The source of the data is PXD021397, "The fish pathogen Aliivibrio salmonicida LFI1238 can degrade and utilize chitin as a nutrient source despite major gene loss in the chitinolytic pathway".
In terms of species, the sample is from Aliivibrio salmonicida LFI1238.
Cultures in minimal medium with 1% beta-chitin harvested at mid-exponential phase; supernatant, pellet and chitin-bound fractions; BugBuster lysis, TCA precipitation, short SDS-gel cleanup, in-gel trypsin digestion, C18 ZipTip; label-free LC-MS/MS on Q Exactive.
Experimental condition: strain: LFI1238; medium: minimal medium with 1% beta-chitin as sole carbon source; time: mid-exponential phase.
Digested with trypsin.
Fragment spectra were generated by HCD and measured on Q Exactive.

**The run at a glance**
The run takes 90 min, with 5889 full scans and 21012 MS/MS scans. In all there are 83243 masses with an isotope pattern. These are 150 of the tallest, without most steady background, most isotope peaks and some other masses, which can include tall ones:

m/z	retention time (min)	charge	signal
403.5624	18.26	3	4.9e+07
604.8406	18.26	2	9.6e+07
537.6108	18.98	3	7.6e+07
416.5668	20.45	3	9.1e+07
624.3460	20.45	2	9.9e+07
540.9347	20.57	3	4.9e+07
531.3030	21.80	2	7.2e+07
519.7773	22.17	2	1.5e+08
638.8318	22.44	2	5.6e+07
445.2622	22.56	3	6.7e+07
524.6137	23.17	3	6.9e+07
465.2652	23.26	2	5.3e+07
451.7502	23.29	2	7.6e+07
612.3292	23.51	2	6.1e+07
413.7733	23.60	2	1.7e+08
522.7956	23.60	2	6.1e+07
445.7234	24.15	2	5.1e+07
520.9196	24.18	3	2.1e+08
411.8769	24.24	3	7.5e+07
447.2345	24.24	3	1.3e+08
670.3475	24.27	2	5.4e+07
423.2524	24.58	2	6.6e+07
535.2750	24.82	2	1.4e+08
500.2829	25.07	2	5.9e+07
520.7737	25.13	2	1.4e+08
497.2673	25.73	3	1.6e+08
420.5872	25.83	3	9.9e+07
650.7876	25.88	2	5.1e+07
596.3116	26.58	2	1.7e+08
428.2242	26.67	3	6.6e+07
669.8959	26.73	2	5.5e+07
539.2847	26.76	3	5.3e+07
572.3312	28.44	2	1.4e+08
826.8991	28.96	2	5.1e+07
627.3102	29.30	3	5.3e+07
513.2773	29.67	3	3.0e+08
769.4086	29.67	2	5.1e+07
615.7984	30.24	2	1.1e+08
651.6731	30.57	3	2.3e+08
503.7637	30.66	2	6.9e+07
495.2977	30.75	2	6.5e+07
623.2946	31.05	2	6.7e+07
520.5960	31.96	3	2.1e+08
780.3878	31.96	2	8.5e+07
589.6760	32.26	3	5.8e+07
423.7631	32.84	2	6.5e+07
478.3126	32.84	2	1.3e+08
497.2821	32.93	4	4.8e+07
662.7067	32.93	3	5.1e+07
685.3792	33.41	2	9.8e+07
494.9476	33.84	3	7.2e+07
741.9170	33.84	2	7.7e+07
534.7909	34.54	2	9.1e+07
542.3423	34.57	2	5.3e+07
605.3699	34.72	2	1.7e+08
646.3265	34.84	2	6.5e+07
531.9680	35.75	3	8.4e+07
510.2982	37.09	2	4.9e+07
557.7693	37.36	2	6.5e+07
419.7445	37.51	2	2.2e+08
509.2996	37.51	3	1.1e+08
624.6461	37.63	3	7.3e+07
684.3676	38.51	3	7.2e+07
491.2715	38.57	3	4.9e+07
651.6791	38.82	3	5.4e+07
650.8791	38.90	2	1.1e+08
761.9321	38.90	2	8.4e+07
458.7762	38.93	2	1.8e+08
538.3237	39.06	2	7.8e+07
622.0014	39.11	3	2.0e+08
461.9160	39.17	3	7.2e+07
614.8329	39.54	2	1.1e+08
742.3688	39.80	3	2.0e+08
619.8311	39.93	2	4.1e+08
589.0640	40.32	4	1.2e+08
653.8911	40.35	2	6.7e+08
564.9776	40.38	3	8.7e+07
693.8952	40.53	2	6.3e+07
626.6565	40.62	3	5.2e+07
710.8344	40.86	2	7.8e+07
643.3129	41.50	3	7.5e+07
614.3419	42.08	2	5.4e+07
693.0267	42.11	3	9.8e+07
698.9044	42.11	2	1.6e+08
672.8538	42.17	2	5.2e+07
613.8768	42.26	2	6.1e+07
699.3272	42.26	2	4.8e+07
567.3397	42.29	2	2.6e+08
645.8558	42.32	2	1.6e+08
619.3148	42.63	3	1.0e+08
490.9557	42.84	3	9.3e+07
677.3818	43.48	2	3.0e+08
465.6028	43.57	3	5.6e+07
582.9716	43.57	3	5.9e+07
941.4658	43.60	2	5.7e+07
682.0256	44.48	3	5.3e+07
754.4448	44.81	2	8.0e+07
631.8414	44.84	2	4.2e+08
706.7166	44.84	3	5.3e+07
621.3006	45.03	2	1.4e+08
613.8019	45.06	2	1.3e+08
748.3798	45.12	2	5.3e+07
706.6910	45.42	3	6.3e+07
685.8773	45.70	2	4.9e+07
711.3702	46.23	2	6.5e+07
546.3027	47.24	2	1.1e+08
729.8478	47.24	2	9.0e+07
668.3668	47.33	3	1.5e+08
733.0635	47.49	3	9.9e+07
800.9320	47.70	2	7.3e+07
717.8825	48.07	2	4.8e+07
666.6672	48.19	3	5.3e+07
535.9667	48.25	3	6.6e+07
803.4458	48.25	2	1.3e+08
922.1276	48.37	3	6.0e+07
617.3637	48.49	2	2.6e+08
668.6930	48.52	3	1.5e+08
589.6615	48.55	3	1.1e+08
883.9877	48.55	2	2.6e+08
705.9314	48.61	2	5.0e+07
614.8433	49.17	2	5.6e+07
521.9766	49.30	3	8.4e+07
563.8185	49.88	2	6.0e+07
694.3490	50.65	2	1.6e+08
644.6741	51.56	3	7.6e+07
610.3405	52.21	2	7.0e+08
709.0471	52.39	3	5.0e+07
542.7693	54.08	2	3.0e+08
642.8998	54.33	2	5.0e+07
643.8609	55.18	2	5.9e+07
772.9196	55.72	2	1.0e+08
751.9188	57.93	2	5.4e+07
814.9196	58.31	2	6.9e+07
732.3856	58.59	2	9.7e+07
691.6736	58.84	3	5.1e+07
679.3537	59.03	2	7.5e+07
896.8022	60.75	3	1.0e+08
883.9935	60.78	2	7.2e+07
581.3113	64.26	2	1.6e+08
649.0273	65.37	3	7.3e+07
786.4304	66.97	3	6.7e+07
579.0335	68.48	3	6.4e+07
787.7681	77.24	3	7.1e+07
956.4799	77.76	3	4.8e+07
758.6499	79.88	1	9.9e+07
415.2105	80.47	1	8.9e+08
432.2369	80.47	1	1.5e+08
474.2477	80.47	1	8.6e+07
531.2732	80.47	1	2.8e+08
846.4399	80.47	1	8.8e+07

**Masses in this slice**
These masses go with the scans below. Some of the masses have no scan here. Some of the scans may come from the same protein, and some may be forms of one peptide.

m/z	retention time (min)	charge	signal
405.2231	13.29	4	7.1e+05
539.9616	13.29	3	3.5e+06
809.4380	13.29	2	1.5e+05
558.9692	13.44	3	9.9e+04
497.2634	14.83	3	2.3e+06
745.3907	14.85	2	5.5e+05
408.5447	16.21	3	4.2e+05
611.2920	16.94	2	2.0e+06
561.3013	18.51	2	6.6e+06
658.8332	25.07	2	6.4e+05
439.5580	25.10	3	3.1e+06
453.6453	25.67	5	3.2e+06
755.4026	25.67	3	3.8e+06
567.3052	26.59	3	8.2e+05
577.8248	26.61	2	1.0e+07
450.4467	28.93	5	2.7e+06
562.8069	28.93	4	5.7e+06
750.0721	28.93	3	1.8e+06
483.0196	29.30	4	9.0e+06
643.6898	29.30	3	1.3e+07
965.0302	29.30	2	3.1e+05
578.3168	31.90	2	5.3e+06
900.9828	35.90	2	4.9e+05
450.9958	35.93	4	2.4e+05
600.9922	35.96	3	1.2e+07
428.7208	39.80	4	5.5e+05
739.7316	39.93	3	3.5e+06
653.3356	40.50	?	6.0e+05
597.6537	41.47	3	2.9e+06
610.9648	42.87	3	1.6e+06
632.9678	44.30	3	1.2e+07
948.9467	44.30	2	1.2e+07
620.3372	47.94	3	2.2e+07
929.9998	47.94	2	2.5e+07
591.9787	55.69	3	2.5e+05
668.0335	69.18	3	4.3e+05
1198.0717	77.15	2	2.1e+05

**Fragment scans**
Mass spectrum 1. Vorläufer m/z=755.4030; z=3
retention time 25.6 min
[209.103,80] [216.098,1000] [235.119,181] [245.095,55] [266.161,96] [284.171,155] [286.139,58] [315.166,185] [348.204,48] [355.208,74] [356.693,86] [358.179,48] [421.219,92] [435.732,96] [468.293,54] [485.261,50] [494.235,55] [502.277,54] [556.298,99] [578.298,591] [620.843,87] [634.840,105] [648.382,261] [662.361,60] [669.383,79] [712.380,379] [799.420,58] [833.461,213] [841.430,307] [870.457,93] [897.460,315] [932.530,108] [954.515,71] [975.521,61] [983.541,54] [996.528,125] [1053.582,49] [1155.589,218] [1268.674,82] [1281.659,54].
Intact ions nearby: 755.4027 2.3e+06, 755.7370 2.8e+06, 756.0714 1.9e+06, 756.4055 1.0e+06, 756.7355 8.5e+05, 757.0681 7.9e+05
Ion assignments: 284.17: y2 +HK; 355.21: y3 +A; 468.29: y4 +L; 712.38: y6 +PM(ox); 356.69: y6++; 897.46: y8 +GQ; 996.53: y9 +V; 1281.66: y12 +GDI; 975.52: y18++; 216.10: b2 +TN; 315.17: b3 +V; 662.36: b6 +PHI; 799.42: b7 +H; 870.46: b8 +A; 435.73: b8++; 983.54: b9 +I; 1155.59: b11 +GD; 578.30: b11++; 1268.67: b12 +I; 634.84: b12++; 266.16: y2-H2O; 648.38: y6-CH4SO; 833.46: y8-CH4SO; 932.53: y9-CH4SO; 209.10: internal HA; 235.12: internal PH; 245.10: internal PM(ox); 286.14: internal IGD; 348.20: internal PHI; 358.18: internal PM(ox)L; 485.26: internal PHIH; 556.30: internal PHIHA; 669.38: internal PHIHAI
Putative peptide: TNVPHIHAIGDIVGQPM(ox)LAHK (secure)
From: Dihydrolipoyl dehydrogenase (lpdA, B6ELF5)

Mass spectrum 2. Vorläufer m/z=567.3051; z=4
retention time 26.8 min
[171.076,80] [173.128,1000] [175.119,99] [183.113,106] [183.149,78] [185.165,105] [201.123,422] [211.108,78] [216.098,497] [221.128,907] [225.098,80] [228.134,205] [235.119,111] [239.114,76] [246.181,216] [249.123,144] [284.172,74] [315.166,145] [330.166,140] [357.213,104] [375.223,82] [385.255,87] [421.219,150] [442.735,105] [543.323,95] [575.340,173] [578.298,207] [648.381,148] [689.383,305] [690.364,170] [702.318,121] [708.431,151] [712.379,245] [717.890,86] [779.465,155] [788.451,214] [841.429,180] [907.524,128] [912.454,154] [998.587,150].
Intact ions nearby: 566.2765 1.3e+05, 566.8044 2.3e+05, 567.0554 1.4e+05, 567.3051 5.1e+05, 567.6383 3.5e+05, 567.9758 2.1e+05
Ion assignments: 284.17: y2 +HK; 712.38: y6; 216.10: b2 +TN; 315.17: b3 +V; 578.30: b11++; 648.38: y6-CH4SO
Putative peptide: TNVPHIHAIGDIVGQPM(ox)LAHK at M+2 (favoured)
From: Dihydrolipoyl dehydrogenase (lpdA, B6ELF5), if the peptide is right

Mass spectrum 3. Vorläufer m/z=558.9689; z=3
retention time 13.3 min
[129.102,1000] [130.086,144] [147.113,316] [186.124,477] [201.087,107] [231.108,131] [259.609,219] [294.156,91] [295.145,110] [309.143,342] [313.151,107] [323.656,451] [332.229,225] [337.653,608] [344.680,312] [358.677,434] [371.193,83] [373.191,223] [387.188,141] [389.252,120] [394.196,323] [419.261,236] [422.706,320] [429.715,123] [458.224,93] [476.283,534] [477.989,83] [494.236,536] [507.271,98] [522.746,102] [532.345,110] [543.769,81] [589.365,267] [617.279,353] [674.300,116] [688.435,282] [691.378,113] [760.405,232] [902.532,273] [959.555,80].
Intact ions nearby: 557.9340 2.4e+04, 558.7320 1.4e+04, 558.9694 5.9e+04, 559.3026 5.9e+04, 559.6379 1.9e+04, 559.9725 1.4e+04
Ion assignments: 147.11: y1 +K; 332.23: y2 +K(cam); 389.25: y3 +G; 476.28: y4 +S; 589.37: y5 +I; 688.44: y6 +V; 959.56: y9 +AAE; 691.38: y13++; 294.16: b3 +GVH; 617.28: b6 +EGH; 309.14: b6++; 358.68: b7++ +V; 394.20: b8++ +A; 429.72: b9++ +A; 494.24: b10++ +E; 543.77: b11++ +V; 130.09: y1-NH3; 129.10: a2; 201.09: internal AE; 371.19: internal VAAE
Putative peptide: GVHEGHVAAEVISGK(cam)K (probable)
From: Dihydrolipoyl dehydrogenase (lpdA, B6ELF5)

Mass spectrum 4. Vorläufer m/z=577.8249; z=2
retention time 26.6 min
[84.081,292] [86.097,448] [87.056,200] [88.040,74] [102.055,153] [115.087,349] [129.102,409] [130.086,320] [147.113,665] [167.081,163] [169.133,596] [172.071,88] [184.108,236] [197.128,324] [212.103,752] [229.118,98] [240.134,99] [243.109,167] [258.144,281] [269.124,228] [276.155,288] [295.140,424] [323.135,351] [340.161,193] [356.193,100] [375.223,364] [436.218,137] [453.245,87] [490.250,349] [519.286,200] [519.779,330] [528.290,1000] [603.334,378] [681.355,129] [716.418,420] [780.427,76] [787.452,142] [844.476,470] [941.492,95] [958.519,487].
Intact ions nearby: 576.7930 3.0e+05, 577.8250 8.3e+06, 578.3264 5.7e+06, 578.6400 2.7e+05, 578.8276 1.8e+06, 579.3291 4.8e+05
Ion assignments: 147.11: y1 +K; 276.16: y2 +E; 375.22: y3 +V; 490.25: y4 +D; 603.33: y5 +L; 716.42: y6 +L; 787.45: y7 +A; 844.48: y8 +G; 958.52: y9 +N; 528.29: y10++ +P; 197.13: b2 +VP; 780.43: b8; 129.10: y1-H2O; 130.09: y1-NH3; 258.14: y2-H2O; 941.49: y9-NH3; 519.29: y10-H2O++; 519.78: y10-NH3++; 169.13: a2; 172.07: internal NG; 184.11: internal PN-CO; 212.10: internal PN; 229.12: internal LD; 243.11: internal NGA; 269.12: internal PNG; 340.16: internal PNGA; 356.19: internal NGAL; 453.25: internal PNGAL; 84.08: imm. K-NH3; 86.10: imm. L/I; 87.06: imm. N; 88.04: imm. D; 102.06: imm. E
Putative peptide: VPNGALLDVEK (secure)
From: Dihydrolipoyl dehydrogenase (lpdA, B6ELF5)

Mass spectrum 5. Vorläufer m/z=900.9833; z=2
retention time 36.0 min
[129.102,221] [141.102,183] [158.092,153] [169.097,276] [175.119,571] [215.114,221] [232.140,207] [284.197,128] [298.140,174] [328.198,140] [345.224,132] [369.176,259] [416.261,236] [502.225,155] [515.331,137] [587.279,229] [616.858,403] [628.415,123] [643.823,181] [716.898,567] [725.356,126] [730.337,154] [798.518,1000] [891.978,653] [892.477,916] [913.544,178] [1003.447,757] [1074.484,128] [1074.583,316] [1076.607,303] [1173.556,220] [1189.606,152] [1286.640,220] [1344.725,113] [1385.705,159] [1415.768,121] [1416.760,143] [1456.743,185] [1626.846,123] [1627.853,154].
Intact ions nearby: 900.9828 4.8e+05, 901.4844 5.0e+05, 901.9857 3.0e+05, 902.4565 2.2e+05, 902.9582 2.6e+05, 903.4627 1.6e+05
Ion assignments: 175.12: y1 +R; 232.14: y2 +G; 345.22: y3 +I; 416.26: y4 +A; 515.33: y5 +V; 628.42: y6 +L; 798.52: y8 +AV; 913.54: y9 +D; 1076.61: y10 +Y; 616.86: y11++ +R; 716.90: y13++ +AE; 169.10: b2 +AP; 369.18: b4 +AE; 725.36: b7 +AER; 1003.45: b9 +YD; 502.23: b9++; 1074.48: b10 +A; 1173.56: b11 +V; 587.28: b11++; 1286.64: b12 +L; 643.82: b12++; 1385.71: b13 +V; 1456.74: b14 +A; 1626.85: b16 +IG; 158.09: y1-NH3; 215.11: y2-NH3; 328.20: y3-NH3; 1344.73: y12-NH3; 1415.77: y13-NH3; 141.10: a2; 891.98: precursor-H2O++; 892.48: precursor-NH3++; 284.20: internal AVL; 298.14: internal PAE; 1416.76: y13-NH3 iso1; 1627.85: b16 iso1
Putative peptide: APAEAERYDAVLVAIGR (secure)
From: Dihydrolipoyl dehydrogenase (lpdA, B6ELF5)

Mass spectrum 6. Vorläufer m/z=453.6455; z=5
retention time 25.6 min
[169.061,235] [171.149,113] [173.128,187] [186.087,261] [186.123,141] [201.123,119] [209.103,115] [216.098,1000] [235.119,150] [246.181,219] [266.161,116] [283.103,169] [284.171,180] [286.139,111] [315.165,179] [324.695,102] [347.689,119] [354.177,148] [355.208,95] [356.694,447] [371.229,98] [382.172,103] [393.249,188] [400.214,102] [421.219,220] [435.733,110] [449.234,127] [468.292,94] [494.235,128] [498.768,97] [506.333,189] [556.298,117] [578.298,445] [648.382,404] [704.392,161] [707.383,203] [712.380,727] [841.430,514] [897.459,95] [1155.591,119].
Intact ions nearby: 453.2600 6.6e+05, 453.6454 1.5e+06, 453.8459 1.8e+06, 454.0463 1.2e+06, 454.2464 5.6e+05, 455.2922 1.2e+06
Same neutral mass as scan 1, at another charge and at about the same time. The peaks in common include that scan's b11, b11++, y2, y3, y4, y6, y6++ and y8.
Ion assignments: 284.17: y2 +HK; 355.21: y3 +A; 468.29: y4 +L; 712.38: y6 +PM(ox); 356.69: y6++; 897.46: y8 +GQ; 449.23: y8++; 498.77: y9++ +V; 216.10: b2 +TN; 315.17: b3 +V; 400.21: b7++; 435.73: b8++ +A; 1155.59: b11 +IGD; 578.30: b11++; 266.16: y2-H2O; 648.38: y6-CH4SO; 324.70: y6-CH4SO++; 186.09: internal GQ; 209.10: internal HA; 235.12: internal PH; 286.14: internal IGD; 556.30: internal PHIHA
Putative peptide: TNVPHIHAIGDIVGQPM(ox)LAHK (secure)
From: Dihydrolipoyl dehydrogenase (lpdA, B6ELF5)

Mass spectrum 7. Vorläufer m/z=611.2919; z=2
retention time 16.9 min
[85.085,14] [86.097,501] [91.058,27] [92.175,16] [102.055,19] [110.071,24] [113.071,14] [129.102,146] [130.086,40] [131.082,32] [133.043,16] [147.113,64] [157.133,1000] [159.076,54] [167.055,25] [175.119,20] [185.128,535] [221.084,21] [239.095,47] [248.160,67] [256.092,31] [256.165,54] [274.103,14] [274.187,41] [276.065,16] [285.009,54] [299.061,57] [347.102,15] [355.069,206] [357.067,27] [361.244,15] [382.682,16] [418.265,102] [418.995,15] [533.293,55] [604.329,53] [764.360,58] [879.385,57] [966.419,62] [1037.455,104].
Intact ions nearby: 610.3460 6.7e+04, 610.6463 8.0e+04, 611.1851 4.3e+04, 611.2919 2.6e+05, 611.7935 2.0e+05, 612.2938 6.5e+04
Ion assignments: 147.11: y1 +K; 248.16: y2 +T; 361.24: y3 +L; 418.27: y4 +G; 533.29: y5 +D; 604.33: y6 +A; 764.36: y7 +C(cam); 382.68: y7++; 879.39: y8 +D; 966.42: y9 +S; 1037.46: y10 +A; 185.13: b2 +AI; 256.17: b3 +A; 129.10: y1-H2O; 130.09: y1-NH3; 157.13: a2; 131.08: internal AS-CO; 159.08: internal AS; 256.09: internal ASD-H2O; 274.10: internal ASD; 276.07: internal DC(cam); 347.10: internal DC(cam)A; 86.10: imm. L/I; 133.04: imm. C(cam)
Putative peptide: AIASDC(cam)ADGLTK (secure)
From: Dihydrolipoyl dehydrogenase (lpdA, B6ELF5)

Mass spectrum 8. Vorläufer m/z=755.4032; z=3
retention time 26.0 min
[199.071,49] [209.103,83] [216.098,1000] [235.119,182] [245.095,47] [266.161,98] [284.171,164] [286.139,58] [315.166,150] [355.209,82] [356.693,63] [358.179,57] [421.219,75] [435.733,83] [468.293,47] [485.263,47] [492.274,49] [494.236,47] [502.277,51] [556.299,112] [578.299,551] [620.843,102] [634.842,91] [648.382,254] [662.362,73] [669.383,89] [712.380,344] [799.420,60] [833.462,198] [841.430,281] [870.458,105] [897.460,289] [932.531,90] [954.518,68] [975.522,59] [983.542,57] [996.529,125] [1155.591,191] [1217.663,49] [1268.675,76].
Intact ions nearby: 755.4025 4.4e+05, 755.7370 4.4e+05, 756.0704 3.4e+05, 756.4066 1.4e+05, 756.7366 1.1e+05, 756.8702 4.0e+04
Same precursor as scan 1 and at about the same time. Recurring here: scan 1's y2, y3, y4, y6, y6++, y8, y9 and y18++.
Ion assignments: 284.17: y2 +HK; 355.21: y3 +A; 468.29: y4 +L; 712.38: y6 +PM(ox); 356.69: y6++; 897.46: y8 +GQ; 996.53: y9 +V; 975.52: y18++; 216.10: b2 +TN; 315.17: b3 +V; 662.36: b6 +PHI; 799.42: b7 +H; 870.46: b8 +A; 435.73: b8++; 983.54: b9 +I; 492.27: b9++; 1155.59: b11 +GD; 578.30: b11++; 1268.68: b12 +I; 634.84: b12++; 266.16: y2-H2O; 648.38: y6-CH4SO; 833.46: y8-CH4SO; 932.53: y9-CH4SO; 1217.66: y12-CH4SO; 199.07: b2-NH3; 209.10: internal HA; 235.12: internal PH; 245.10: internal PM(ox); 286.14: internal IGD; 358.18: internal PM(ox)L; 485.26: internal PHIH; 556.30: internal PHIHA; 669.38: internal PHIHAI
Putative peptide: TNVPHIHAIGDIVGQPM(ox)LAHK (secure)
From: Dihydrolipoyl dehydrogenase (lpdA, B6ELF5)

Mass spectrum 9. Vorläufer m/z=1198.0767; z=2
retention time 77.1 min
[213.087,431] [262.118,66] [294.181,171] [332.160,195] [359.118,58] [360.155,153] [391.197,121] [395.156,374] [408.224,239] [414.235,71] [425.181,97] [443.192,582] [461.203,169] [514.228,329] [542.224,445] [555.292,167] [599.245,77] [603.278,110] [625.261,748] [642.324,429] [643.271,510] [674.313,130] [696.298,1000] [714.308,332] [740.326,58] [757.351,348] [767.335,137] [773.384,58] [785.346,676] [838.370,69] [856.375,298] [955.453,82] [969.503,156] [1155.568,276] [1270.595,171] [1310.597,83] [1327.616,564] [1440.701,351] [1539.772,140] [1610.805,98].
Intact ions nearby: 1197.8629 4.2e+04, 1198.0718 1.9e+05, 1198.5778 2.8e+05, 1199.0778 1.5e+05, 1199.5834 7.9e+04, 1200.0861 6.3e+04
Ion assignments: -
Putative peptide: not identified

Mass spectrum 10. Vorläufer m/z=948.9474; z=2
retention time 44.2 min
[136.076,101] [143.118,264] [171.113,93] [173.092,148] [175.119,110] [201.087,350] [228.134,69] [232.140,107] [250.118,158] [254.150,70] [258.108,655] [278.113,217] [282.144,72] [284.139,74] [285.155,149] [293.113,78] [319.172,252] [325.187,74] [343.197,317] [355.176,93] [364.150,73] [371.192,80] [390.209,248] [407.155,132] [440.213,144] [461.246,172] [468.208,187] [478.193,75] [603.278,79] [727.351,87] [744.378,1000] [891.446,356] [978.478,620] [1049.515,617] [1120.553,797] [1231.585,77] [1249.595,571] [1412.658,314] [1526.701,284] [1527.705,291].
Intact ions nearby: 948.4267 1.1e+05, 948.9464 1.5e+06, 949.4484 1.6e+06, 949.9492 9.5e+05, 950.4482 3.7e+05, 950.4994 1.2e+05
Ion assignments: 175.12: y1 +R; 232.14: y2 +G; 319.17: y3 +S; 390.21: y4 +A; 461.25: y5 +A; 744.38: y7 +PW; 891.45: y8 +F; 978.48: y9 +S; 1049.52: y10 +A; 1120.55: y11 +A; 1249.60: y12 +E; 1412.66: y13 +Y; 1526.70: y14 +N; 201.09: b2 +AE; 258.11: b3 +G; 371.19: b4 +I; 727.35: y7-NH3; 1231.59: y12-H2O; 468.21: b5-NH3; 173.09: a2; 343.20: a4; 143.12: internal GI-CO; 171.11: internal GI; 228.13: internal IN; 250.12: internal NY-CO; 278.11: internal NY; 284.14: internal PW; 285.16: internal GIN; 293.11: internal YE; 355.18: internal PWA; 364.15: internal YEA; 407.16: internal NYE; 478.19: internal NYEA; 136.08: imm. Y; 1527.71: y14 iso1
Putative peptide: AEGINYEAASFPWAASGR (secure)
From: Dihydrolipoyl dehydrogenase (lpdA, B6ELF5)

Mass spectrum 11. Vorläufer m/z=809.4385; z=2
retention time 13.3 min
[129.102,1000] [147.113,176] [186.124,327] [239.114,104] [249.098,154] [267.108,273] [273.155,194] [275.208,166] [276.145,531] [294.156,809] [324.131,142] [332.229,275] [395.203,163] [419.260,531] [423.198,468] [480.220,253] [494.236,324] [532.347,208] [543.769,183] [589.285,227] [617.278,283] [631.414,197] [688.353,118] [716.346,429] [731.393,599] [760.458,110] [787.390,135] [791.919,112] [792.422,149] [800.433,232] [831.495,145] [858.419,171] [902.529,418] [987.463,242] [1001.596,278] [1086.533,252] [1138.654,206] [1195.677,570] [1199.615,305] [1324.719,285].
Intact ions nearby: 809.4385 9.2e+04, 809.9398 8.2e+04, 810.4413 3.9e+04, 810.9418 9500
Compared with scan 3, the neutral mass is about 57.02 Da lighter. Recurring here: scan 3's b3, b6, b10++, b11++ and y1. Shifted by that mass: scan 3's y2 to 275.21, y3 to 332.23, y4 to 419.26, y5 to 532.35, y6 to 631.41.
Ion assignments: 147.11: y1 +K; 275.21: y2 +K; 332.23: y3 +G; 419.26: y4 +S; 532.35: y5 +I; 631.41: y6 +V; 760.46: y7 +E; 831.50: y8 +A; 902.53: y9 +A; 1001.60: y10 +V; 1138.65: y11 +H; 1195.68: y12 +G; 1324.72: y13 +E; 731.39: y14++ +H; 294.16: b3 +GVH; 423.20: b4 +E; 480.22: b5 +G; 617.28: b6 +H; 716.35: b7 +V; 787.39: b8 +A; 858.42: b9 +A; 987.46: b10 +E; 494.24: b10++; 1086.53: b11 +V; 543.77: b11++; 1199.62: b12 +I; 276.15: b3-H2O; 129.10: a2; 395.20: a4; 589.29: a6; 688.35: a7; 800.43: precursor-H2O++; 186.12: internal GK; 239.11: internal HE-CO; 249.10: internal HE-H2O; 267.11: internal HE; 273.16: internal SGK; 324.13: internal HEG
Putative peptide: GVHEGHVAAEVISGKK (secure)
From: Dihydrolipoyl dehydrogenase (lpdA, B6ELF5)

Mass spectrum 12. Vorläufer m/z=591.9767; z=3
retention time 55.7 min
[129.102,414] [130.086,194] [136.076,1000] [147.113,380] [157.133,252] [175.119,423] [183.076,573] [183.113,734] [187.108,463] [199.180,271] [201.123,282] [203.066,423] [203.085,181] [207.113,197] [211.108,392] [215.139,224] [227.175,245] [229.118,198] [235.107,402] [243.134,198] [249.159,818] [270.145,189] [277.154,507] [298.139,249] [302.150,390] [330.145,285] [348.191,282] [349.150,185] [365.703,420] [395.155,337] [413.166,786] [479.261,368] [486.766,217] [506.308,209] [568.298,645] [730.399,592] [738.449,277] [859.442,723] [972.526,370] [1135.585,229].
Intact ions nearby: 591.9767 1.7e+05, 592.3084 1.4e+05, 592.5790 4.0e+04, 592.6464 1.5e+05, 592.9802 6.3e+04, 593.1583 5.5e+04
Ion assignments: 175.12: y1 +R; 506.31: y4 +AFI; 730.40: y6 +HS; 365.70: y6++; 859.44: y7 +E; 972.53: y8 +I; 486.77: y8++; 1135.59: y9 +Y; 568.30: y9++; 211.11: b2 +(pyro)-QV; 298.14: b3 +S; 413.17: b4 +D; 395.16: b4-H2O; 183.11: a2; 270.15: a3; 187.11: internal VS; 199.18: internal LI-CO; 201.12: internal DL-CO; 203.07: internal SD; 215.14: internal IE-CO; 227.18: internal LI; 229.12: internal DL; 243.13: internal IE; 249.16: internal IY-CO; 277.15: internal IY; 136.08: imm. Y
Putative peptide: (pyro)-QVSDLIYIEHSAFIR (secure)
From: Co-chaperone DjlA N-terminal domain-containing protein (VSAL_I2850, B6ENB6)

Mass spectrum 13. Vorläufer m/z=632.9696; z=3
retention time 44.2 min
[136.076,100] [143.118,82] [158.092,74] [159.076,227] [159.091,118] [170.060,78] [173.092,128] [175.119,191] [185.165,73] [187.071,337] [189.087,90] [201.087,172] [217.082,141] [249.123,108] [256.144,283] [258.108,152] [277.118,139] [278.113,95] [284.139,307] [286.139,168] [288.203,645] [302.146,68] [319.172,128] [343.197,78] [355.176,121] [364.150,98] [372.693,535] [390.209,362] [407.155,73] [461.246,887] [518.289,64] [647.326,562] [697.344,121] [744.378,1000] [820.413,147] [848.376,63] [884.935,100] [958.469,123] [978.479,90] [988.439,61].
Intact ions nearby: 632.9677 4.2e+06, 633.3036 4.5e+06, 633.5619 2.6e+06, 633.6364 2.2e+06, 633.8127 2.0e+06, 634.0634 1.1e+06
Same neutral mass as scan 10, at another charge and at about the same time. Recurring here: scan 10's b2, b3, y1, y3, y4, y5, y7 and y9.
Ion assignments: 175.12: y1 +R; 319.17: y3 +SG; 390.21: y4 +A; 461.25: y5 +A; 647.33: y6 +W; 744.38: y7 +P; 372.69: y7++; 978.48: y9 +SF; 201.09: b2 +AE; 258.11: b3 +G; 848.38: b8; 158.09: y1-NH3; 302.15: y3-NH3; 988.44: b10-H2O; 173.09: a2; 159.08: internal AS; 187.07: internal EG; 256.14: internal PW-CO; 278.11: internal NY; 284.14: internal PW; 355.18: internal PWA; 364.15: internal YEA; 407.16: internal NYE; 136.08: imm. Y; 159.09: imm. W
Putative peptide: AEGINYEAASFPWAASGR (secure)
From: Dihydrolipoyl dehydrogenase (lpdA, B6ELF5)

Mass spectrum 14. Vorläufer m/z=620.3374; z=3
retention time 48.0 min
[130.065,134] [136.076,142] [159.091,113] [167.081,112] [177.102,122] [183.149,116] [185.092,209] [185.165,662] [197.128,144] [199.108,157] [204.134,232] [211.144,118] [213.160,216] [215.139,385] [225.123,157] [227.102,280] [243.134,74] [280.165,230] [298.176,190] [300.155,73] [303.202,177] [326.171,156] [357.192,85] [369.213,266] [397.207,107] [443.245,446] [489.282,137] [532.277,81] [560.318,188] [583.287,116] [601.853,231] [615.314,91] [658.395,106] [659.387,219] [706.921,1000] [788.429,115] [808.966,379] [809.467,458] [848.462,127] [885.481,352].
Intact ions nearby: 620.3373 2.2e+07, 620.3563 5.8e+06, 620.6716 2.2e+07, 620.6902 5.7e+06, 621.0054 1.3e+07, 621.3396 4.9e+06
Ion assignments: 204.13: y2 +GK; 303.20: y3 +V; 489.28: y4 +W; 560.32: y5 +A; 659.39: y6 +V; 788.43: y7 +E; 885.48: y8 +P; 443.25: y8++; 213.16: b2 +VI; 185.17: a2; 280.17: internal IPS-H2O; 298.18: internal IPS; 300.16: internal EVA; 326.17: internal PEV; 357.19: internal VAW; 369.21: internal PSIA; 397.21: internal PEVA; 532.28: internal PSIAY; 583.29: internal PEVAW; 136.08: imm. Y; 159.09: imm. W
Putative peptide: VIPSIAYTEPEVAWVGK (secure)
From: Dihydrolipoyl dehydrogenase (lpdA, B6ELF5)

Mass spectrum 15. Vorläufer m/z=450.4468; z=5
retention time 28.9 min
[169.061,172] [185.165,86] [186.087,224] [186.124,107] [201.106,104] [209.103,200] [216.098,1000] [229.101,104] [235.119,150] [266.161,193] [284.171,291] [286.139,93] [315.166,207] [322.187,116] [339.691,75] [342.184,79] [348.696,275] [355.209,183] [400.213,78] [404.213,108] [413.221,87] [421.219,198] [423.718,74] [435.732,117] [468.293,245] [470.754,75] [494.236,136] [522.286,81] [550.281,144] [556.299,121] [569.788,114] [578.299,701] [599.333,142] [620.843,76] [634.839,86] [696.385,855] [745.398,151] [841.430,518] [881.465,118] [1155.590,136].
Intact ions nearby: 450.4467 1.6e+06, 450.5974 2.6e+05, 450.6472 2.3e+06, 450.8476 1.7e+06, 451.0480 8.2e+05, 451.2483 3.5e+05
Compared with scan 1, this peptide measures about 15.99 Da lighter. Recurring here: that scan's b3, b8++, b11, b11++, b12++, y2, y3 and y4. Shifted by that mass, divided by the ion's charge: scan 1's y6 to 696.39, y6++ to 348.70, y8 to 881.47.
Ion assignments: 284.17: y2 +HK; 355.21: y3 +A; 468.29: y4 +L; 599.33: y5 +M; 696.39: y6 +P; 348.70: y6++; 881.47: y8 +GQ; 216.10: b2 +TN; 315.17: b3 +V; 400.21: b7++; 435.73: b8++ +A; 1155.59: b11 +IGD; 578.30: b11++; 634.84: b12++ +I; 266.16: y2-H2O; 404.21: y7-NH3++; 569.79: b11-NH3++; 186.09: internal GQ; 201.11: internal PM-CO; 209.10: internal HA; 229.10: internal PM; 235.12: internal PH; 286.14: internal IGD; 322.19: internal IHA; 342.18: internal PML; 413.22: internal PMLA; 550.28: internal PMLAH; 556.30: internal PHIHA
Putative peptide: TNVPHIHAIGDIVGQPMLAHK (secure)
From: Dihydrolipoyl dehydrogenase (lpdA, B6ELF5)

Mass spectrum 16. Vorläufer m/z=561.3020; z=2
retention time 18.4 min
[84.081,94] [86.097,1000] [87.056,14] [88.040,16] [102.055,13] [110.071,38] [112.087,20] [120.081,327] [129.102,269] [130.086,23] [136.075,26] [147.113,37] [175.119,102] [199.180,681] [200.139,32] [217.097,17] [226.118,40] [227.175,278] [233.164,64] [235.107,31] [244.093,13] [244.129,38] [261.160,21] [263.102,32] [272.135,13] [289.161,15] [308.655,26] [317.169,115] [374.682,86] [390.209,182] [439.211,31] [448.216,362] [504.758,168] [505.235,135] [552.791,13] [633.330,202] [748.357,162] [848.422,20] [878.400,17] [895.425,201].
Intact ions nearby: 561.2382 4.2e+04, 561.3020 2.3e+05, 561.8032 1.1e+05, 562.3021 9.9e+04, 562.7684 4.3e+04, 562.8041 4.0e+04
Ion assignments: 175.12: y1 +R; 289.16: y2 +N; 390.21: y3 +T; 505.24: y4 +D; 633.33: y5 +K; 317.17: y5++; 748.36: y6 +D; 374.68: y6++; 895.43: y7 +F; 448.22: y7++; 504.76: y8++ +L; 227.18: b2 +LL; 272.14: y2-NH3; 308.66: y5-NH3++; 878.40: y7-NH3; 439.21: y7-H2O++; 199.18: a2; 552.79: precursor-NH3++; 233.16: internal LF-CO; 235.11: internal FD-CO; 244.13: internal DK; 261.16: internal LF; 263.10: internal FD; 84.08: imm. K-NH3; 86.10: imm. L/I; 87.06: imm. N; 88.04: imm. D; 112.09: imm. R-NH3; 120.08: imm. F
Putative peptide: LLFDKDTNR (secure)
From: Dihydrolipoyl dehydrogenase (lpdA, B6ELF5)

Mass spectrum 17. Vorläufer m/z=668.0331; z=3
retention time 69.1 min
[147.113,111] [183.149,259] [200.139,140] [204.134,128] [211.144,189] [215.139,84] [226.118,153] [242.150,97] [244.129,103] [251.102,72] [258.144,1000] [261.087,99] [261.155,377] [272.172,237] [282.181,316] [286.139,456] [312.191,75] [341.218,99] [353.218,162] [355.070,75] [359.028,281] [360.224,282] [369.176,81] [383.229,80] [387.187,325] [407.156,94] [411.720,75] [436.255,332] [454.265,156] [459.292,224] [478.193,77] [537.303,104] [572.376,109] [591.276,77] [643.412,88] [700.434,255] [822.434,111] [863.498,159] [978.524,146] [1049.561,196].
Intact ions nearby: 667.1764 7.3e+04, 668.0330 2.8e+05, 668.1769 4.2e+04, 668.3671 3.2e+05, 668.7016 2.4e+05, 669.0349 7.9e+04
Ion assignments: -
Putative peptide: not identified

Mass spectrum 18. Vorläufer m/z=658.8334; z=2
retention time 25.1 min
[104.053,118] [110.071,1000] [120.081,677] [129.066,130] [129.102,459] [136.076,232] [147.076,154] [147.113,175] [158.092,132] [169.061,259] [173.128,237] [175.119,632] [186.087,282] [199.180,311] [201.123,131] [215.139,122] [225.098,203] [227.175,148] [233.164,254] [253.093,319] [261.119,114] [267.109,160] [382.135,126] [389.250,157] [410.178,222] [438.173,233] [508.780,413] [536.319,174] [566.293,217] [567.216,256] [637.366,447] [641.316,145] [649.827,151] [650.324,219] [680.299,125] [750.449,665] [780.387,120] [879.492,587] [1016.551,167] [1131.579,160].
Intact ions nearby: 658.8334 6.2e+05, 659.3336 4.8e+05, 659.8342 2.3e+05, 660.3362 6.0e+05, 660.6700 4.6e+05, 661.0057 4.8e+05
Ion assignments: 175.12: y1 +R; 389.25: y3 +TL; 536.32: y4 +F; 637.37: y5 +T; 750.45: y6 +L; 879.49: y7 +E; 1016.55: y8 +H; 508.78: y8++; 1131.58: y9 +D; 566.29: y9++; 186.09: b2 +GQ; 438.17: b4 +DH; 567.22: b5 +E; 680.30: b6 +L; 169.06: b2-NH3; 158.09: a2; 410.18: a4; 649.83: precursor-H2O++; 650.32: precursor-NH3++; 215.14: internal LT; 225.10: internal DH-CO; 253.09: internal DH; 267.11: internal HE; 382.14: internal DHE; 110.07: imm. H; 120.08: imm. F
Putative peptide: GQDHELTFTLR (secure)
From: Heat shock protein (VSAL_I2085, B6EI33)

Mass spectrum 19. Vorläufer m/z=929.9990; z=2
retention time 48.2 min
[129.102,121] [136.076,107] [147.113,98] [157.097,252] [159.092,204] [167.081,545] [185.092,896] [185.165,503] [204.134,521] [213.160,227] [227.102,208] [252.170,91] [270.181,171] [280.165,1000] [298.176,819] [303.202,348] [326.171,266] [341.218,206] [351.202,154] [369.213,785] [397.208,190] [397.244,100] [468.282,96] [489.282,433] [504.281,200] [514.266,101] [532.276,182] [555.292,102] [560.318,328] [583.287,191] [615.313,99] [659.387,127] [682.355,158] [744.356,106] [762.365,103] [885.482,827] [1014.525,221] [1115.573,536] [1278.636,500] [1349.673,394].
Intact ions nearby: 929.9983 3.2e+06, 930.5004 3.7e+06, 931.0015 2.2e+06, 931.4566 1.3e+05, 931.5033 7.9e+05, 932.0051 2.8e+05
Same neutral mass as scan 14, in a different charge state and at about the same time. The peaks in common include that scan's b2, y2, y3, y4, y5, y6 and y8.
Ion assignments: 147.11: y1 +K; 204.13: y2 +G; 303.20: y3 +V; 489.28: y4 +W; 560.32: y5 +A; 659.39: y6 +V; 885.48: y8 +PE; 1014.53: y9 +E; 1115.57: y10 +T; 1278.64: y11 +Y; 1349.67: y12 +A; 213.16: b2 +VI; 397.24: b4 +PS; 129.10: y1-H2O; 185.17: a2; 157.10: internal VG; 167.08: internal PS-H2O; 185.09: internal PS; 227.10: internal EP; 280.17: internal IPS-H2O; 298.18: internal IPS; 326.17: internal PEV; 369.21: internal PSIA; 397.21: internal PEVA; 532.28: internal PSIAY; 583.29: internal PEVAW; 682.36: internal PEVAWV; 136.08: imm. Y; 159.09: imm. W
Putative peptide: VIPSIAYTEPEVAWVGK (secure)
From: Dihydrolipoyl dehydrogenase (lpdA, B6ELF5)

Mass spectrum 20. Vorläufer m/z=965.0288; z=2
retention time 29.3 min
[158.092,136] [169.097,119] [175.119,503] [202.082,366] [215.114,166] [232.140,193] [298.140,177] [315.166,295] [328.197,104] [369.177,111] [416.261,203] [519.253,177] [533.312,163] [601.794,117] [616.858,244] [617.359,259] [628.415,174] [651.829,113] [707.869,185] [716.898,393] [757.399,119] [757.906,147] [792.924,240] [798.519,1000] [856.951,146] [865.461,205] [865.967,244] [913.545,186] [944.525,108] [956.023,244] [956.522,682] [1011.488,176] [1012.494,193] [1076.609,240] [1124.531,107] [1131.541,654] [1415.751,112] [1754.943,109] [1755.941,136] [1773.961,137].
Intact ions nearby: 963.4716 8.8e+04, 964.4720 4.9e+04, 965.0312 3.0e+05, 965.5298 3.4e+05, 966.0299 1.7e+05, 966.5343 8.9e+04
Against scan 5, this peptide measures about 128.09 Da heavier. Recurring here: that scan's y2, y4, y6, y8, y9, y10, y11++ and y13++. Moved by the same mass, divided by the ion's charge: scan 5's b9 to 1131.54 (b10 here), b12++ to 707.87 (b13++ here), b16 to 1754.94 (b17 here).
Ion assignments: 175.12: y1 +R; 232.14: y2 +G; 416.26: y4 +AI; 628.42: y6 +LV; 798.52: y8 +AV; 913.55: y9 +D; 1076.61: y10 +Y; 616.86: y11++ +R; 716.90: y13++ +AE; 865.46: y16++ +PAE; 1131.54: b10; 601.79: b11++ +A; 707.87: b13++ +VL; 757.40: b14++ +V; 792.92: b15++ +A; 1754.94: b17 +IG; 158.09: y1-NH3; 215.11: y2-NH3; 328.20: y3-NH3; 1415.75: y13-NH3; 856.95: y16-NH3++; 956.02: precursor-H2O++; 956.52: precursor-NH3++; 169.10: internal AP; 298.14: internal PAE; 369.18: internal APAE; 617.36: y11++ iso1; 757.91: b14++ iso1; 865.97: y16++ iso1; 1755.94: b17 iso1
Putative peptide: KAPAEAERYDAVLVAIGR (secure)
From: Dihydrolipoyl dehydrogenase (lpdA, B6ELF5)

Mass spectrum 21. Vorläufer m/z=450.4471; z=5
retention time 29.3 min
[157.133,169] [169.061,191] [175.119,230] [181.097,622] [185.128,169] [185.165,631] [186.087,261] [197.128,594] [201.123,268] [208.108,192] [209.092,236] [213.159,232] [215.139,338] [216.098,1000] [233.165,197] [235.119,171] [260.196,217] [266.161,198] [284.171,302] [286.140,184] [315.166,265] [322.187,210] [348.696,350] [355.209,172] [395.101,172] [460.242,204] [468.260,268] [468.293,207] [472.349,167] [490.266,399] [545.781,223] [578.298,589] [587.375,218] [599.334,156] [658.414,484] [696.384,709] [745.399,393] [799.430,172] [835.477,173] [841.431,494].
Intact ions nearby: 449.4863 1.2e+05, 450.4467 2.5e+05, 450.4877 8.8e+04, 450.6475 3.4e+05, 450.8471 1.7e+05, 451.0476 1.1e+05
Same precursor as scan 15 and at about the same time. Recurring here: scan 15's b3, b11++, y2, y3, y4, y5, y6 and y6++.
Ion assignments: 284.17: y2 +HK; 355.21: y3 +A; 468.29: y4 +L; 599.33: y5 +M; 696.38: y6 +P; 348.70: y6++; 216.10: b2 +TN; 315.17: b3 +V; 578.30: b11++; 266.16: y2-H2O; 286.14: internal IGD; 322.19: internal IHA
Putative peptide: TNVPHIHAIGDIVGQPMLAHK (probable)
From: Dihydrolipoyl dehydrogenase (lpdA, B6ELF5)

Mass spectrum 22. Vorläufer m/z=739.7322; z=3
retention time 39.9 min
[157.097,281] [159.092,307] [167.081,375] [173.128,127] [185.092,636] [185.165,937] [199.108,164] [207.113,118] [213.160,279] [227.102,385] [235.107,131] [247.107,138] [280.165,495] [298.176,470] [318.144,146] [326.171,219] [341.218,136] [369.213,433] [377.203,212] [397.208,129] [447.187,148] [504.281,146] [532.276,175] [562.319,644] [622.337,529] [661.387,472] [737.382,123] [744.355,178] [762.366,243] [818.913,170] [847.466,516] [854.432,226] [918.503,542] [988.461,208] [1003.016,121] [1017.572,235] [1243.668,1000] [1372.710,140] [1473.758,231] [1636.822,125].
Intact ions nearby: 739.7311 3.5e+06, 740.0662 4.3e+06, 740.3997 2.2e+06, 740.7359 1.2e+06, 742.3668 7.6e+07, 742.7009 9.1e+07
Relative to scan 14, the neutral mass is about 358.18 Da heavier. Recurring here: scan 14's b2. Shifted by that mass: scan 14's y2 to 562.32 (y5 here), y3 to 661.39 (y6 here), y4 to 847.47 (y7 here), y5 to 918.50 (y8 here), y6 to 1017.57 (y9 here).
Ion assignments: 377.20: y3 +TEK; 562.32: y5 +GK; 661.39: y6 +V; 847.47: y7 +W; 918.50: y8 +A; 1017.57: y9 +V; 1243.67: y11 +PE; 622.34: y11++; 1372.71: y12 +E; 1473.76: y13 +T; 737.38: y13++; 1636.82: y14 +Y; 818.91: y14++; 854.43: y15++ +A; 1003.02: y18++ +PSI; 213.16: b2 +VI; 185.17: a2; 157.10: internal VG; 167.08: internal PS-H2O; 185.09: internal PS; 199.11: internal EP-CO; 207.11: internal AY-CO; 227.10: internal EP; 235.11: internal AY; 280.17: internal IPS-H2O; 298.18: internal IPS; 326.17: internal PEV; 369.21: internal PSIA; 397.21: internal PEVA; 532.28: internal PSIAY; 159.09: imm. W
Putative peptide: VIPSIAYTEPEVAWVGKTEK (secure)
From: Dihydrolipoyl dehydrogenase (lpdA, B6ELF5)

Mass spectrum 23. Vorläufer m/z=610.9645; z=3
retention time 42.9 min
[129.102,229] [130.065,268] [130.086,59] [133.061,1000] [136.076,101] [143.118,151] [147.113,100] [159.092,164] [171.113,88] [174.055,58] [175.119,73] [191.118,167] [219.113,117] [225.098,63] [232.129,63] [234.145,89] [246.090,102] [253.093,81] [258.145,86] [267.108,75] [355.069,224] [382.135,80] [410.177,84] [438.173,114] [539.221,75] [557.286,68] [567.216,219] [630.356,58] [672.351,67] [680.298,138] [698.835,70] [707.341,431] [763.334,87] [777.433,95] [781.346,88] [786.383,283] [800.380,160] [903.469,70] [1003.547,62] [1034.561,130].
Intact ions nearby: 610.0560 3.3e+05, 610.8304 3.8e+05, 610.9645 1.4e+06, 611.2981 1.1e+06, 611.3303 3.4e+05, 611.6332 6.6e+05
Relative to scan 18, the neutral mass is about 514.22 Da heavier. Recurring here: that scan's b4, b5 and b6. Moved by the same mass: that scan's y3 to 903.47 (y7 here).
Ion assignments: 133.06: y1 +N; 232.13: y2 +V; 903.47: y7; 438.17: b4; 567.22: b5 +E; 680.30: b6 +L; 781.35: b7 +T; 707.34: b12++; 800.38: b13++ +W; 763.33: b7-H2O; 410.18: a4; 539.22: a5; 225.10: internal DH-CO; 253.09: internal DH; 267.11: internal HE; 382.14: internal DHE; 557.29: internal RDWV; 159.09: imm. W
Putative peptide: GQDHELTFTLRDWVN (secure)
From: Heat shock protein (VSAL_I2085, B6EI33)

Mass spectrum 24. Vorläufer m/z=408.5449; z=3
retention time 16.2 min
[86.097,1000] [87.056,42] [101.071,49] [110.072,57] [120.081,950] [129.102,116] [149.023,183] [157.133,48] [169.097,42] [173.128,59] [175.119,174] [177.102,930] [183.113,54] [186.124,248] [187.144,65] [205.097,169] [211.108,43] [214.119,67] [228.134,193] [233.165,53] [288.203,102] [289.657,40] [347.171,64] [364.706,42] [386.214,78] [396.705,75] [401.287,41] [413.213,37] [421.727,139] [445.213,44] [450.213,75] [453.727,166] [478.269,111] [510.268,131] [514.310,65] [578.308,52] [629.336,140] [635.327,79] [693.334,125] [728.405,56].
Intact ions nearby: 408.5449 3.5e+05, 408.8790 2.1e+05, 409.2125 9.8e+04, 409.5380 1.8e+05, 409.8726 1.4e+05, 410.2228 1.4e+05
Ion assignments: 175.12: y1 +R; 450.21: y3 +QM(ox); 578.31: y4 +K; 289.66: y4++; 693.33: y5 +D; 347.17: y5++; 396.71: y6++ +V; 453.73: y7++ +N; 510.27: y8++ +I; 205.10: b2 +GF; 386.21: y3-CH4SO; 514.31: y4-CH4SO; 629.34: y5-CH4SO; 728.41: y6-CH4SO; 364.71: y6-CH4SO++; 421.73: y7-CH4SO++; 445.21: y7-NH3++; 478.27: y8-CH4SO++; 177.10: a2; 186.12: internal NV-CO; 214.12: internal NV; 228.13: internal IN; 86.10: imm. L/I; 87.06: imm. N; 101.07: imm. Q; 120.08: imm. F
Putative peptide: GFINVDKQM(ox)R (secure)
From: Dihydrolipoyl dehydrogenase (lpdA, B6ELF5)

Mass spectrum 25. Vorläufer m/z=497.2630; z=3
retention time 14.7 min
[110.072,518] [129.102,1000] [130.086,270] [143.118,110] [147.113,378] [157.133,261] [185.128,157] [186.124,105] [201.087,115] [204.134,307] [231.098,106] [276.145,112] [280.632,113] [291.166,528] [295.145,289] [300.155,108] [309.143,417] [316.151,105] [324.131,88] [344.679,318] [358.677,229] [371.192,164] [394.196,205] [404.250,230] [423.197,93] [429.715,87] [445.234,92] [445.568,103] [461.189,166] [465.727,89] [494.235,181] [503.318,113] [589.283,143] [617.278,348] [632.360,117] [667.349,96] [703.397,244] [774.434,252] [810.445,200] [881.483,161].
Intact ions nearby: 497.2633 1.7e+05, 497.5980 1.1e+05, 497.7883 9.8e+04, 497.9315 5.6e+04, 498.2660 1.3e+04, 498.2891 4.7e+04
Relative to scan 11, this peptide measures about 128.10 Da lighter. The peaks in common include scan 11's b4, b6, b10++ and y1. Shifted by that mass: scan 11's y3 to 204.13 (y2 here), y4 to 291.17 (y3 here), y5 to 404.25 (y4 here), y6 to 503.32 (y5 here), y7 to 632.36 (y6 here).
Ion assignments: 147.11: y1 +K; 204.13: y2 +G; 291.17: y3 +S; 404.25: y4 +I; 503.32: y5 +V; 632.36: y6 +E; 703.40: y7 +A; 774.43: y8 +A; 667.35: y13++; 445.23: y13+++; 423.20: b4; 617.28: b6 +GH; 309.14: b6++; 358.68: b7++ +V; 394.20: b8++ +A; 429.72: b9++ +A; 494.24: b10++ +E; 130.09: y1-NH3; 186.12: y2-H2O; 276.15: b3-H2O; 129.10: a2; 589.28: a6; 201.09: internal AE; 300.16: internal AEV; 324.13: internal HEG; 371.19: internal VAAE; 461.19: internal HEGH; 110.07: imm. H; 445.57: y13+++ iso1
Putative peptide: GVHEGHVAAEVISGK (secure)
From: Dihydrolipoyl dehydrogenase (lpdA, B6ELF5)

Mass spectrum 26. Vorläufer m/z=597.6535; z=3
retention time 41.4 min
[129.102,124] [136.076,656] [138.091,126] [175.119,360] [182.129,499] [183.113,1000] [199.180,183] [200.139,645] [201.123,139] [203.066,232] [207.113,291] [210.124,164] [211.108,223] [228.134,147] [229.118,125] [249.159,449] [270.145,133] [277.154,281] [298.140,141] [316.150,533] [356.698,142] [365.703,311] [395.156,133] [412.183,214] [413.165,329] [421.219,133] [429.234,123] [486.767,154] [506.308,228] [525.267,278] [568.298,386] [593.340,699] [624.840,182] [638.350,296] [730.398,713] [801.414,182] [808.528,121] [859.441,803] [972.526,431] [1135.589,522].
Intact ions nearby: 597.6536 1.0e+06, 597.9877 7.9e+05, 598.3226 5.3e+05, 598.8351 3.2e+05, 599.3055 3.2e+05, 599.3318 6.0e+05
Relative to scan 12, the neutral mass is about 17.03 Da heavier. The peaks in common include scan 12's y4, y6, y6++, y7, y8, y8++, y9 and y9++. Shifted by that mass: scan 12's b2 to 228.13.
Ion assignments: 175.12: y1 +R; 506.31: y4 +AFI; 593.34: y5 +S; 730.40: y6 +H; 365.70: y6++; 859.44: y7 +E; 972.53: y8 +I; 486.77: y8++; 1135.59: y9 +Y; 568.30: y9++; 624.84: y10++ +I; 228.13: b2 +QV; 356.70: y6-H2O++; 421.22: y7-H2O++; 210.12: b2-H2O; 211.11: b2-NH3; 298.14: b3-NH3; 412.18: b4-H2O; 413.17: b4-NH3; 525.27: b5-H2O; 638.35: b6-H2O; 801.41: b7-H2O; 200.14: a2; 201.12: internal DL-CO; 203.07: internal SD; 229.12: internal DL; 249.16: internal IY-CO; 277.15: internal IY; 316.15: internal SDL; 429.23: internal SDLI; 136.08: imm. Y
Putative peptide: QVSDLIYIEHSAFIR (secure)
From: Co-chaperone DjlA N-terminal domain-containing protein (VSAL_I2850, B6ENB6)

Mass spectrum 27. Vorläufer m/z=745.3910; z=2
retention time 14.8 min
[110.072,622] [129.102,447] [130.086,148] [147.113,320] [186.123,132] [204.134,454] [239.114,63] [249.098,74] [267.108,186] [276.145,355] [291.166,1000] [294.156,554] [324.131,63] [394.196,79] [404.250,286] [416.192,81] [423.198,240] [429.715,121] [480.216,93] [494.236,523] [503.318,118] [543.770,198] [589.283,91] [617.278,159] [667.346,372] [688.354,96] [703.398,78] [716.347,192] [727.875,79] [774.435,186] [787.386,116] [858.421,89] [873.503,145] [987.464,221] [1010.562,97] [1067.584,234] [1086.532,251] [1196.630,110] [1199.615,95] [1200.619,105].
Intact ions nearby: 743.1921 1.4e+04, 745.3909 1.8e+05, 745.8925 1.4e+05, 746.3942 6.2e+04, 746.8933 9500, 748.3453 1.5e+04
The same neutral mass as scan 25, in a different charge state and at about the same time. Recurring here: scan 25's y1, y2, y3, y4, y5, y7, y8 and y13++.
Ion assignments: 147.11: y1 +K; 204.13: y2 +G; 291.17: y3 +S; 404.25: y4 +I; 503.32: y5 +V; 703.40: y7 +AE; 774.44: y8 +A; 873.50: y9 +V; 1010.56: y10 +H; 1067.58: y11 +G; 1196.63: y12 +E; 667.35: y13++ +H; 294.16: b3 +GVH; 423.20: b4 +E; 480.22: b5 +G; 617.28: b6 +H; 716.35: b7 +V; 787.39: b8 +A; 394.20: b8++; 858.42: b9 +A; 429.72: b9++; 987.46: b10 +E; 494.24: b10++; 1086.53: b11 +V; 543.77: b11++; 1199.62: b12 +I; 130.09: y1-NH3; 186.12: y2-H2O; 276.15: b3-H2O; 129.10: a2; 589.28: a6; 688.35: a7; 239.11: internal HE-CO; 249.10: internal HE-H2O; 267.11: internal HE; 324.13: internal HEG; 110.07: imm. H; 1200.62: b12 iso1
Putative peptide: GVHEGHVAAEVISGK (secure)
From: Dihydrolipoyl dehydrogenase (lpdA, B6ELF5)

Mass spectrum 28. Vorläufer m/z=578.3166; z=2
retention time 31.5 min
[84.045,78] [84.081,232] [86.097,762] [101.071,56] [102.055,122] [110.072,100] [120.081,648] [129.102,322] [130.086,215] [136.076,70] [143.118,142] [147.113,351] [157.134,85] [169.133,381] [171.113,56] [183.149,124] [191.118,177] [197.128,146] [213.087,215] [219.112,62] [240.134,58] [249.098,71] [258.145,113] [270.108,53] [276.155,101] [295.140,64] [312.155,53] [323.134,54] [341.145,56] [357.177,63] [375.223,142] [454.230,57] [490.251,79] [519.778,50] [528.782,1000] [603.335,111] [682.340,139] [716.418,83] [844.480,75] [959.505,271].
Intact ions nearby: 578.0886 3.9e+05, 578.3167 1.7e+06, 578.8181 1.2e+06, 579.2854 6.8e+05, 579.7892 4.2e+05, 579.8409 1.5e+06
Against scan 4, this peptide measures about 0.98 Da heavier. Recurring here: that scan's b2, y1, y2, y3, y4, y5, y6 and y8. Shifted by that mass, divided by the ion's charge: that scan's y9 to 959.51, y10++ to 528.78.
Ion assignments: 147.11: y1 +K; 276.16: y2 +E; 375.22: y3 +V; 490.25: y4 +D; 603.34: y5 +L; 716.42: y6 +L; 844.48: y8 +GA; 959.51: y9 +N(deam); 528.78: y10++ +P; 197.13: b2 +VP; 312.16: b3 +N(deam); 129.10: y1-H2O; 130.09: y1-NH3; 258.15: y2-H2O; 519.78: y10-H2O++; 169.13: a2; 213.09: internal PN(deam); 270.11: internal PN(deam)G; 341.15: internal PN(deam)GA; 357.18: internal N(deam)GAL; 454.23: internal PN(deam)GAL; 84.05: imm. E-H2O; 84.08: imm. K-NH3; 86.10: imm. L/I; 102.06: imm. E
Putative peptide: VPN(deam)GALLDVEK (secure)
From: Dihydrolipoyl dehydrogenase (lpdA, B6ELF5)

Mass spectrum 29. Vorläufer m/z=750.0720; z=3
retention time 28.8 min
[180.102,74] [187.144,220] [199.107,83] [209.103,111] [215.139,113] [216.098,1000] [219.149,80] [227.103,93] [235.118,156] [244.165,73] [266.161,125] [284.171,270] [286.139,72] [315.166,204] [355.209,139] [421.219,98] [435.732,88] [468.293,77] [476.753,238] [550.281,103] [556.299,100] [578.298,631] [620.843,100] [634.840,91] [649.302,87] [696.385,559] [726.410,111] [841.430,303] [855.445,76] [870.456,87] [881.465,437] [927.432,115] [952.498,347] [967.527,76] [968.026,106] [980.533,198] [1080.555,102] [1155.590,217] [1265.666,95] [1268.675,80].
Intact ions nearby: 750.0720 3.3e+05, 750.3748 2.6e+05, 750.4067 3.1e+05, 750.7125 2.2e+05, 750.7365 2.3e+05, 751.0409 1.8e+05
Same neutral mass as scan 15, in a different charge state and at about the same time. Recurring here: scan 15's b11, b11++, b12++, y2, y3, y4, y6 and y8.
Ion assignments: 284.17: y2 +HK; 355.21: y3 +A; 468.29: y4 +L; 696.39: y6 +PM; 881.47: y8 +GQ; 980.53: y9 +V; 1265.67: y12 +GDI; 967.53: y18++; 216.10: b2 +TN; 315.17: b3 +V; 870.46: b8; 435.73: b8++; 1155.59: b11 +IGD; 578.30: b11++; 1268.68: b12 +I; 634.84: b12++; 266.16: y2-H2O; 209.10: internal HA; 235.12: internal PH; 286.14: internal IGD; 550.28: internal PMLAH; 556.30: internal PHIHA; 968.03: y18++ iso1
Putative peptide: TNVPHIHAIGDIVGQPMLAHK (secure)
From: Dihydrolipoyl dehydrogenase (lpdA, B6ELF5)
Likely interfering peptide: VFNEHVSNLEGAPETTYTIK (3+, m/z 750.37): 855.45: y7; 927.43: b8; 952.50: y8; 1080.56: y10

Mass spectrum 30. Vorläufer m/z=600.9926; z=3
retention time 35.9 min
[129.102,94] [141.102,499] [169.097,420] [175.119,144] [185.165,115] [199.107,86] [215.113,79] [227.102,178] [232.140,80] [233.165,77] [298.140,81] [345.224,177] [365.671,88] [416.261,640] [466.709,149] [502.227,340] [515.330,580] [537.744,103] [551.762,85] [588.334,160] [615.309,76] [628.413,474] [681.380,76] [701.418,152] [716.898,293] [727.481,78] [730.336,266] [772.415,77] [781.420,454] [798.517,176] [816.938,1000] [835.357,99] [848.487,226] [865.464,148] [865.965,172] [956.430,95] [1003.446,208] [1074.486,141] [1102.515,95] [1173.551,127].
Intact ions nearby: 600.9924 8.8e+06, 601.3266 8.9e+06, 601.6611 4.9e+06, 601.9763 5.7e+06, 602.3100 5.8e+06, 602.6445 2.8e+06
Same neutral mass as scan 5, at another charge and at about the same time. Recurring here: that scan's y1, y2, y3, y4, y5, y6, y8 and y13++.
Ion assignments: 175.12: y1 +R; 232.14: y2 +G; 345.22: y3 +I; 416.26: y4 +A; 515.33: y5 +V; 628.41: y6 +L; 727.48: y7 +V; 798.52: y8 +A; 681.38: y12++; 716.90: y13++ +A; 781.42: y14++ +E; 816.94: y15++ +A; 865.46: y16++ +P; 169.10: b2 +AP; 1003.45: b9; 502.23: b9++; 1074.49: b10 +A; 537.74: b10++; 1173.55: b11 +V; 215.11: y2-NH3; 772.42: y14-H2O++; 141.10: a2; 298.14: internal PAE; 865.97: y16++ iso1
Putative peptide: APAEAERYDAVLVAIGR (secure)
From: Dihydrolipoyl dehydrogenase (lpdA, B6ELF5)
Likely interfering peptide: SGDKNIDPEFIENVVK (3+, m/z 601.98): 588.33: y5; 615.31: b6; 701.42: y6; 730.34: b7; 848.49: y7; 956.43: b9

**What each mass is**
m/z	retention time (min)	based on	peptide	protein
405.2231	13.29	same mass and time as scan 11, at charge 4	GVHEGHVAAEVISGKK	lpdA
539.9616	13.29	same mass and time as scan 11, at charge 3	GVHEGHVAAEVISGKK	lpdA
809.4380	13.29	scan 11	GVHEGHVAAEVISGKK	lpdA
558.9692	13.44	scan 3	GVHEGHVAAEVISGK(cam)K	lpdA
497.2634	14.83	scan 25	GVHEGHVAAEVISGK	lpdA
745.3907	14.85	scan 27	GVHEGHVAAEVISGK	lpdA
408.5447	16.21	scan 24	GFINVDKQM(ox)R	lpdA
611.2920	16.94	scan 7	AIASDC(cam)ADGLTK	lpdA
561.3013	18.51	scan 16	LLFDKDTNR	lpdA
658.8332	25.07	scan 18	GQDHELTFTLR	Heat shock protein (B6EI33)
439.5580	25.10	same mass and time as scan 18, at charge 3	GQDHELTFTLR	Heat shock protein (B6EI33)
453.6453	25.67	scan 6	TNVPHIHAIGDIVGQPM(ox)LAHK	lpdA
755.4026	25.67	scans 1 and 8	TNVPHIHAIGDIVGQPM(ox)LAHK	lpdA
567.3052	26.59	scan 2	TNVPHIHAIGDIVGQPM(ox)LAHK at M+2 (uncertain)	lpdA, if the peptide is right
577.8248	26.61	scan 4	VPNGALLDVEK	lpdA
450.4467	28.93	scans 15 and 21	TNVPHIHAIGDIVGQPMLAHK	lpdA
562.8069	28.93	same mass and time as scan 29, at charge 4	TNVPHIHAIGDIVGQPMLAHK	lpdA
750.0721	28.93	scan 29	TNVPHIHAIGDIVGQPMLAHK	lpdA
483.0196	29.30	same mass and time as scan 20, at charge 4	KAPAEAERYDAVLVAIGR	lpdA
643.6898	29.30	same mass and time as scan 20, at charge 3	KAPAEAERYDAVLVAIGR	lpdA
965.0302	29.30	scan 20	KAPAEAERYDAVLVAIGR	lpdA
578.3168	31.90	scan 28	VPN(deam)GALLDVEK	lpdA
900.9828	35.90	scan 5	APAEAERYDAVLVAIGR	lpdA
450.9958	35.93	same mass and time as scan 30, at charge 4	APAEAERYDAVLVAIGR	lpdA
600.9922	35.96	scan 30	APAEAERYDAVLVAIGR	lpdA
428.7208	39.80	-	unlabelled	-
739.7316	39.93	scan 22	VIPSIAYTEPEVAWVGKTEK	lpdA
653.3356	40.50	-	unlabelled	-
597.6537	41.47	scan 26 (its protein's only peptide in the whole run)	QVSDLIYIEHSAFIR	Co-chaperone DjlA N-terminal domain-containing protein (B6ENB6) (rests on one peptide)
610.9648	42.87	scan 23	GQDHELTFTLRDWVN	Heat shock protein (B6EI33)
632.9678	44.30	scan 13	AEGINYEAASFPWAASGR	lpdA
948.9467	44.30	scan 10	AEGINYEAASFPWAASGR	lpdA
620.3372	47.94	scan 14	VIPSIAYTEPEVAWVGK	lpdA
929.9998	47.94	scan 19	VIPSIAYTEPEVAWVGK	lpdA
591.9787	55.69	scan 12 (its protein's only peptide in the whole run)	(pyro)-QVSDLIYIEHSAFIR	Co-chaperone DjlA N-terminal domain-containing protein (B6ENB6) (rests on one peptide)
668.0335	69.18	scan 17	unlabelled	-
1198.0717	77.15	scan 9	unlabelled	-

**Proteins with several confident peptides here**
- Scans 1, 3, 4, 5, 6, 7, 8, 10, 11, 13, 14, 15, 16, 19, 20, 21, 22, 24, 25, 27, 28, 29 and 30: 12 peptides of Dihydrolipoyl dehydrogenase (lpdA, B6ELF5). These scans cover residues 256-284, 293-339, 346-365 and 369-407 of its 475 residues. Scan 2 may belong here too.
- Scans 18 and 23: 2 peptides of Heat shock protein (VSAL_I2085, B6EI33). These scans cover residues 133-147 of its 147 residues.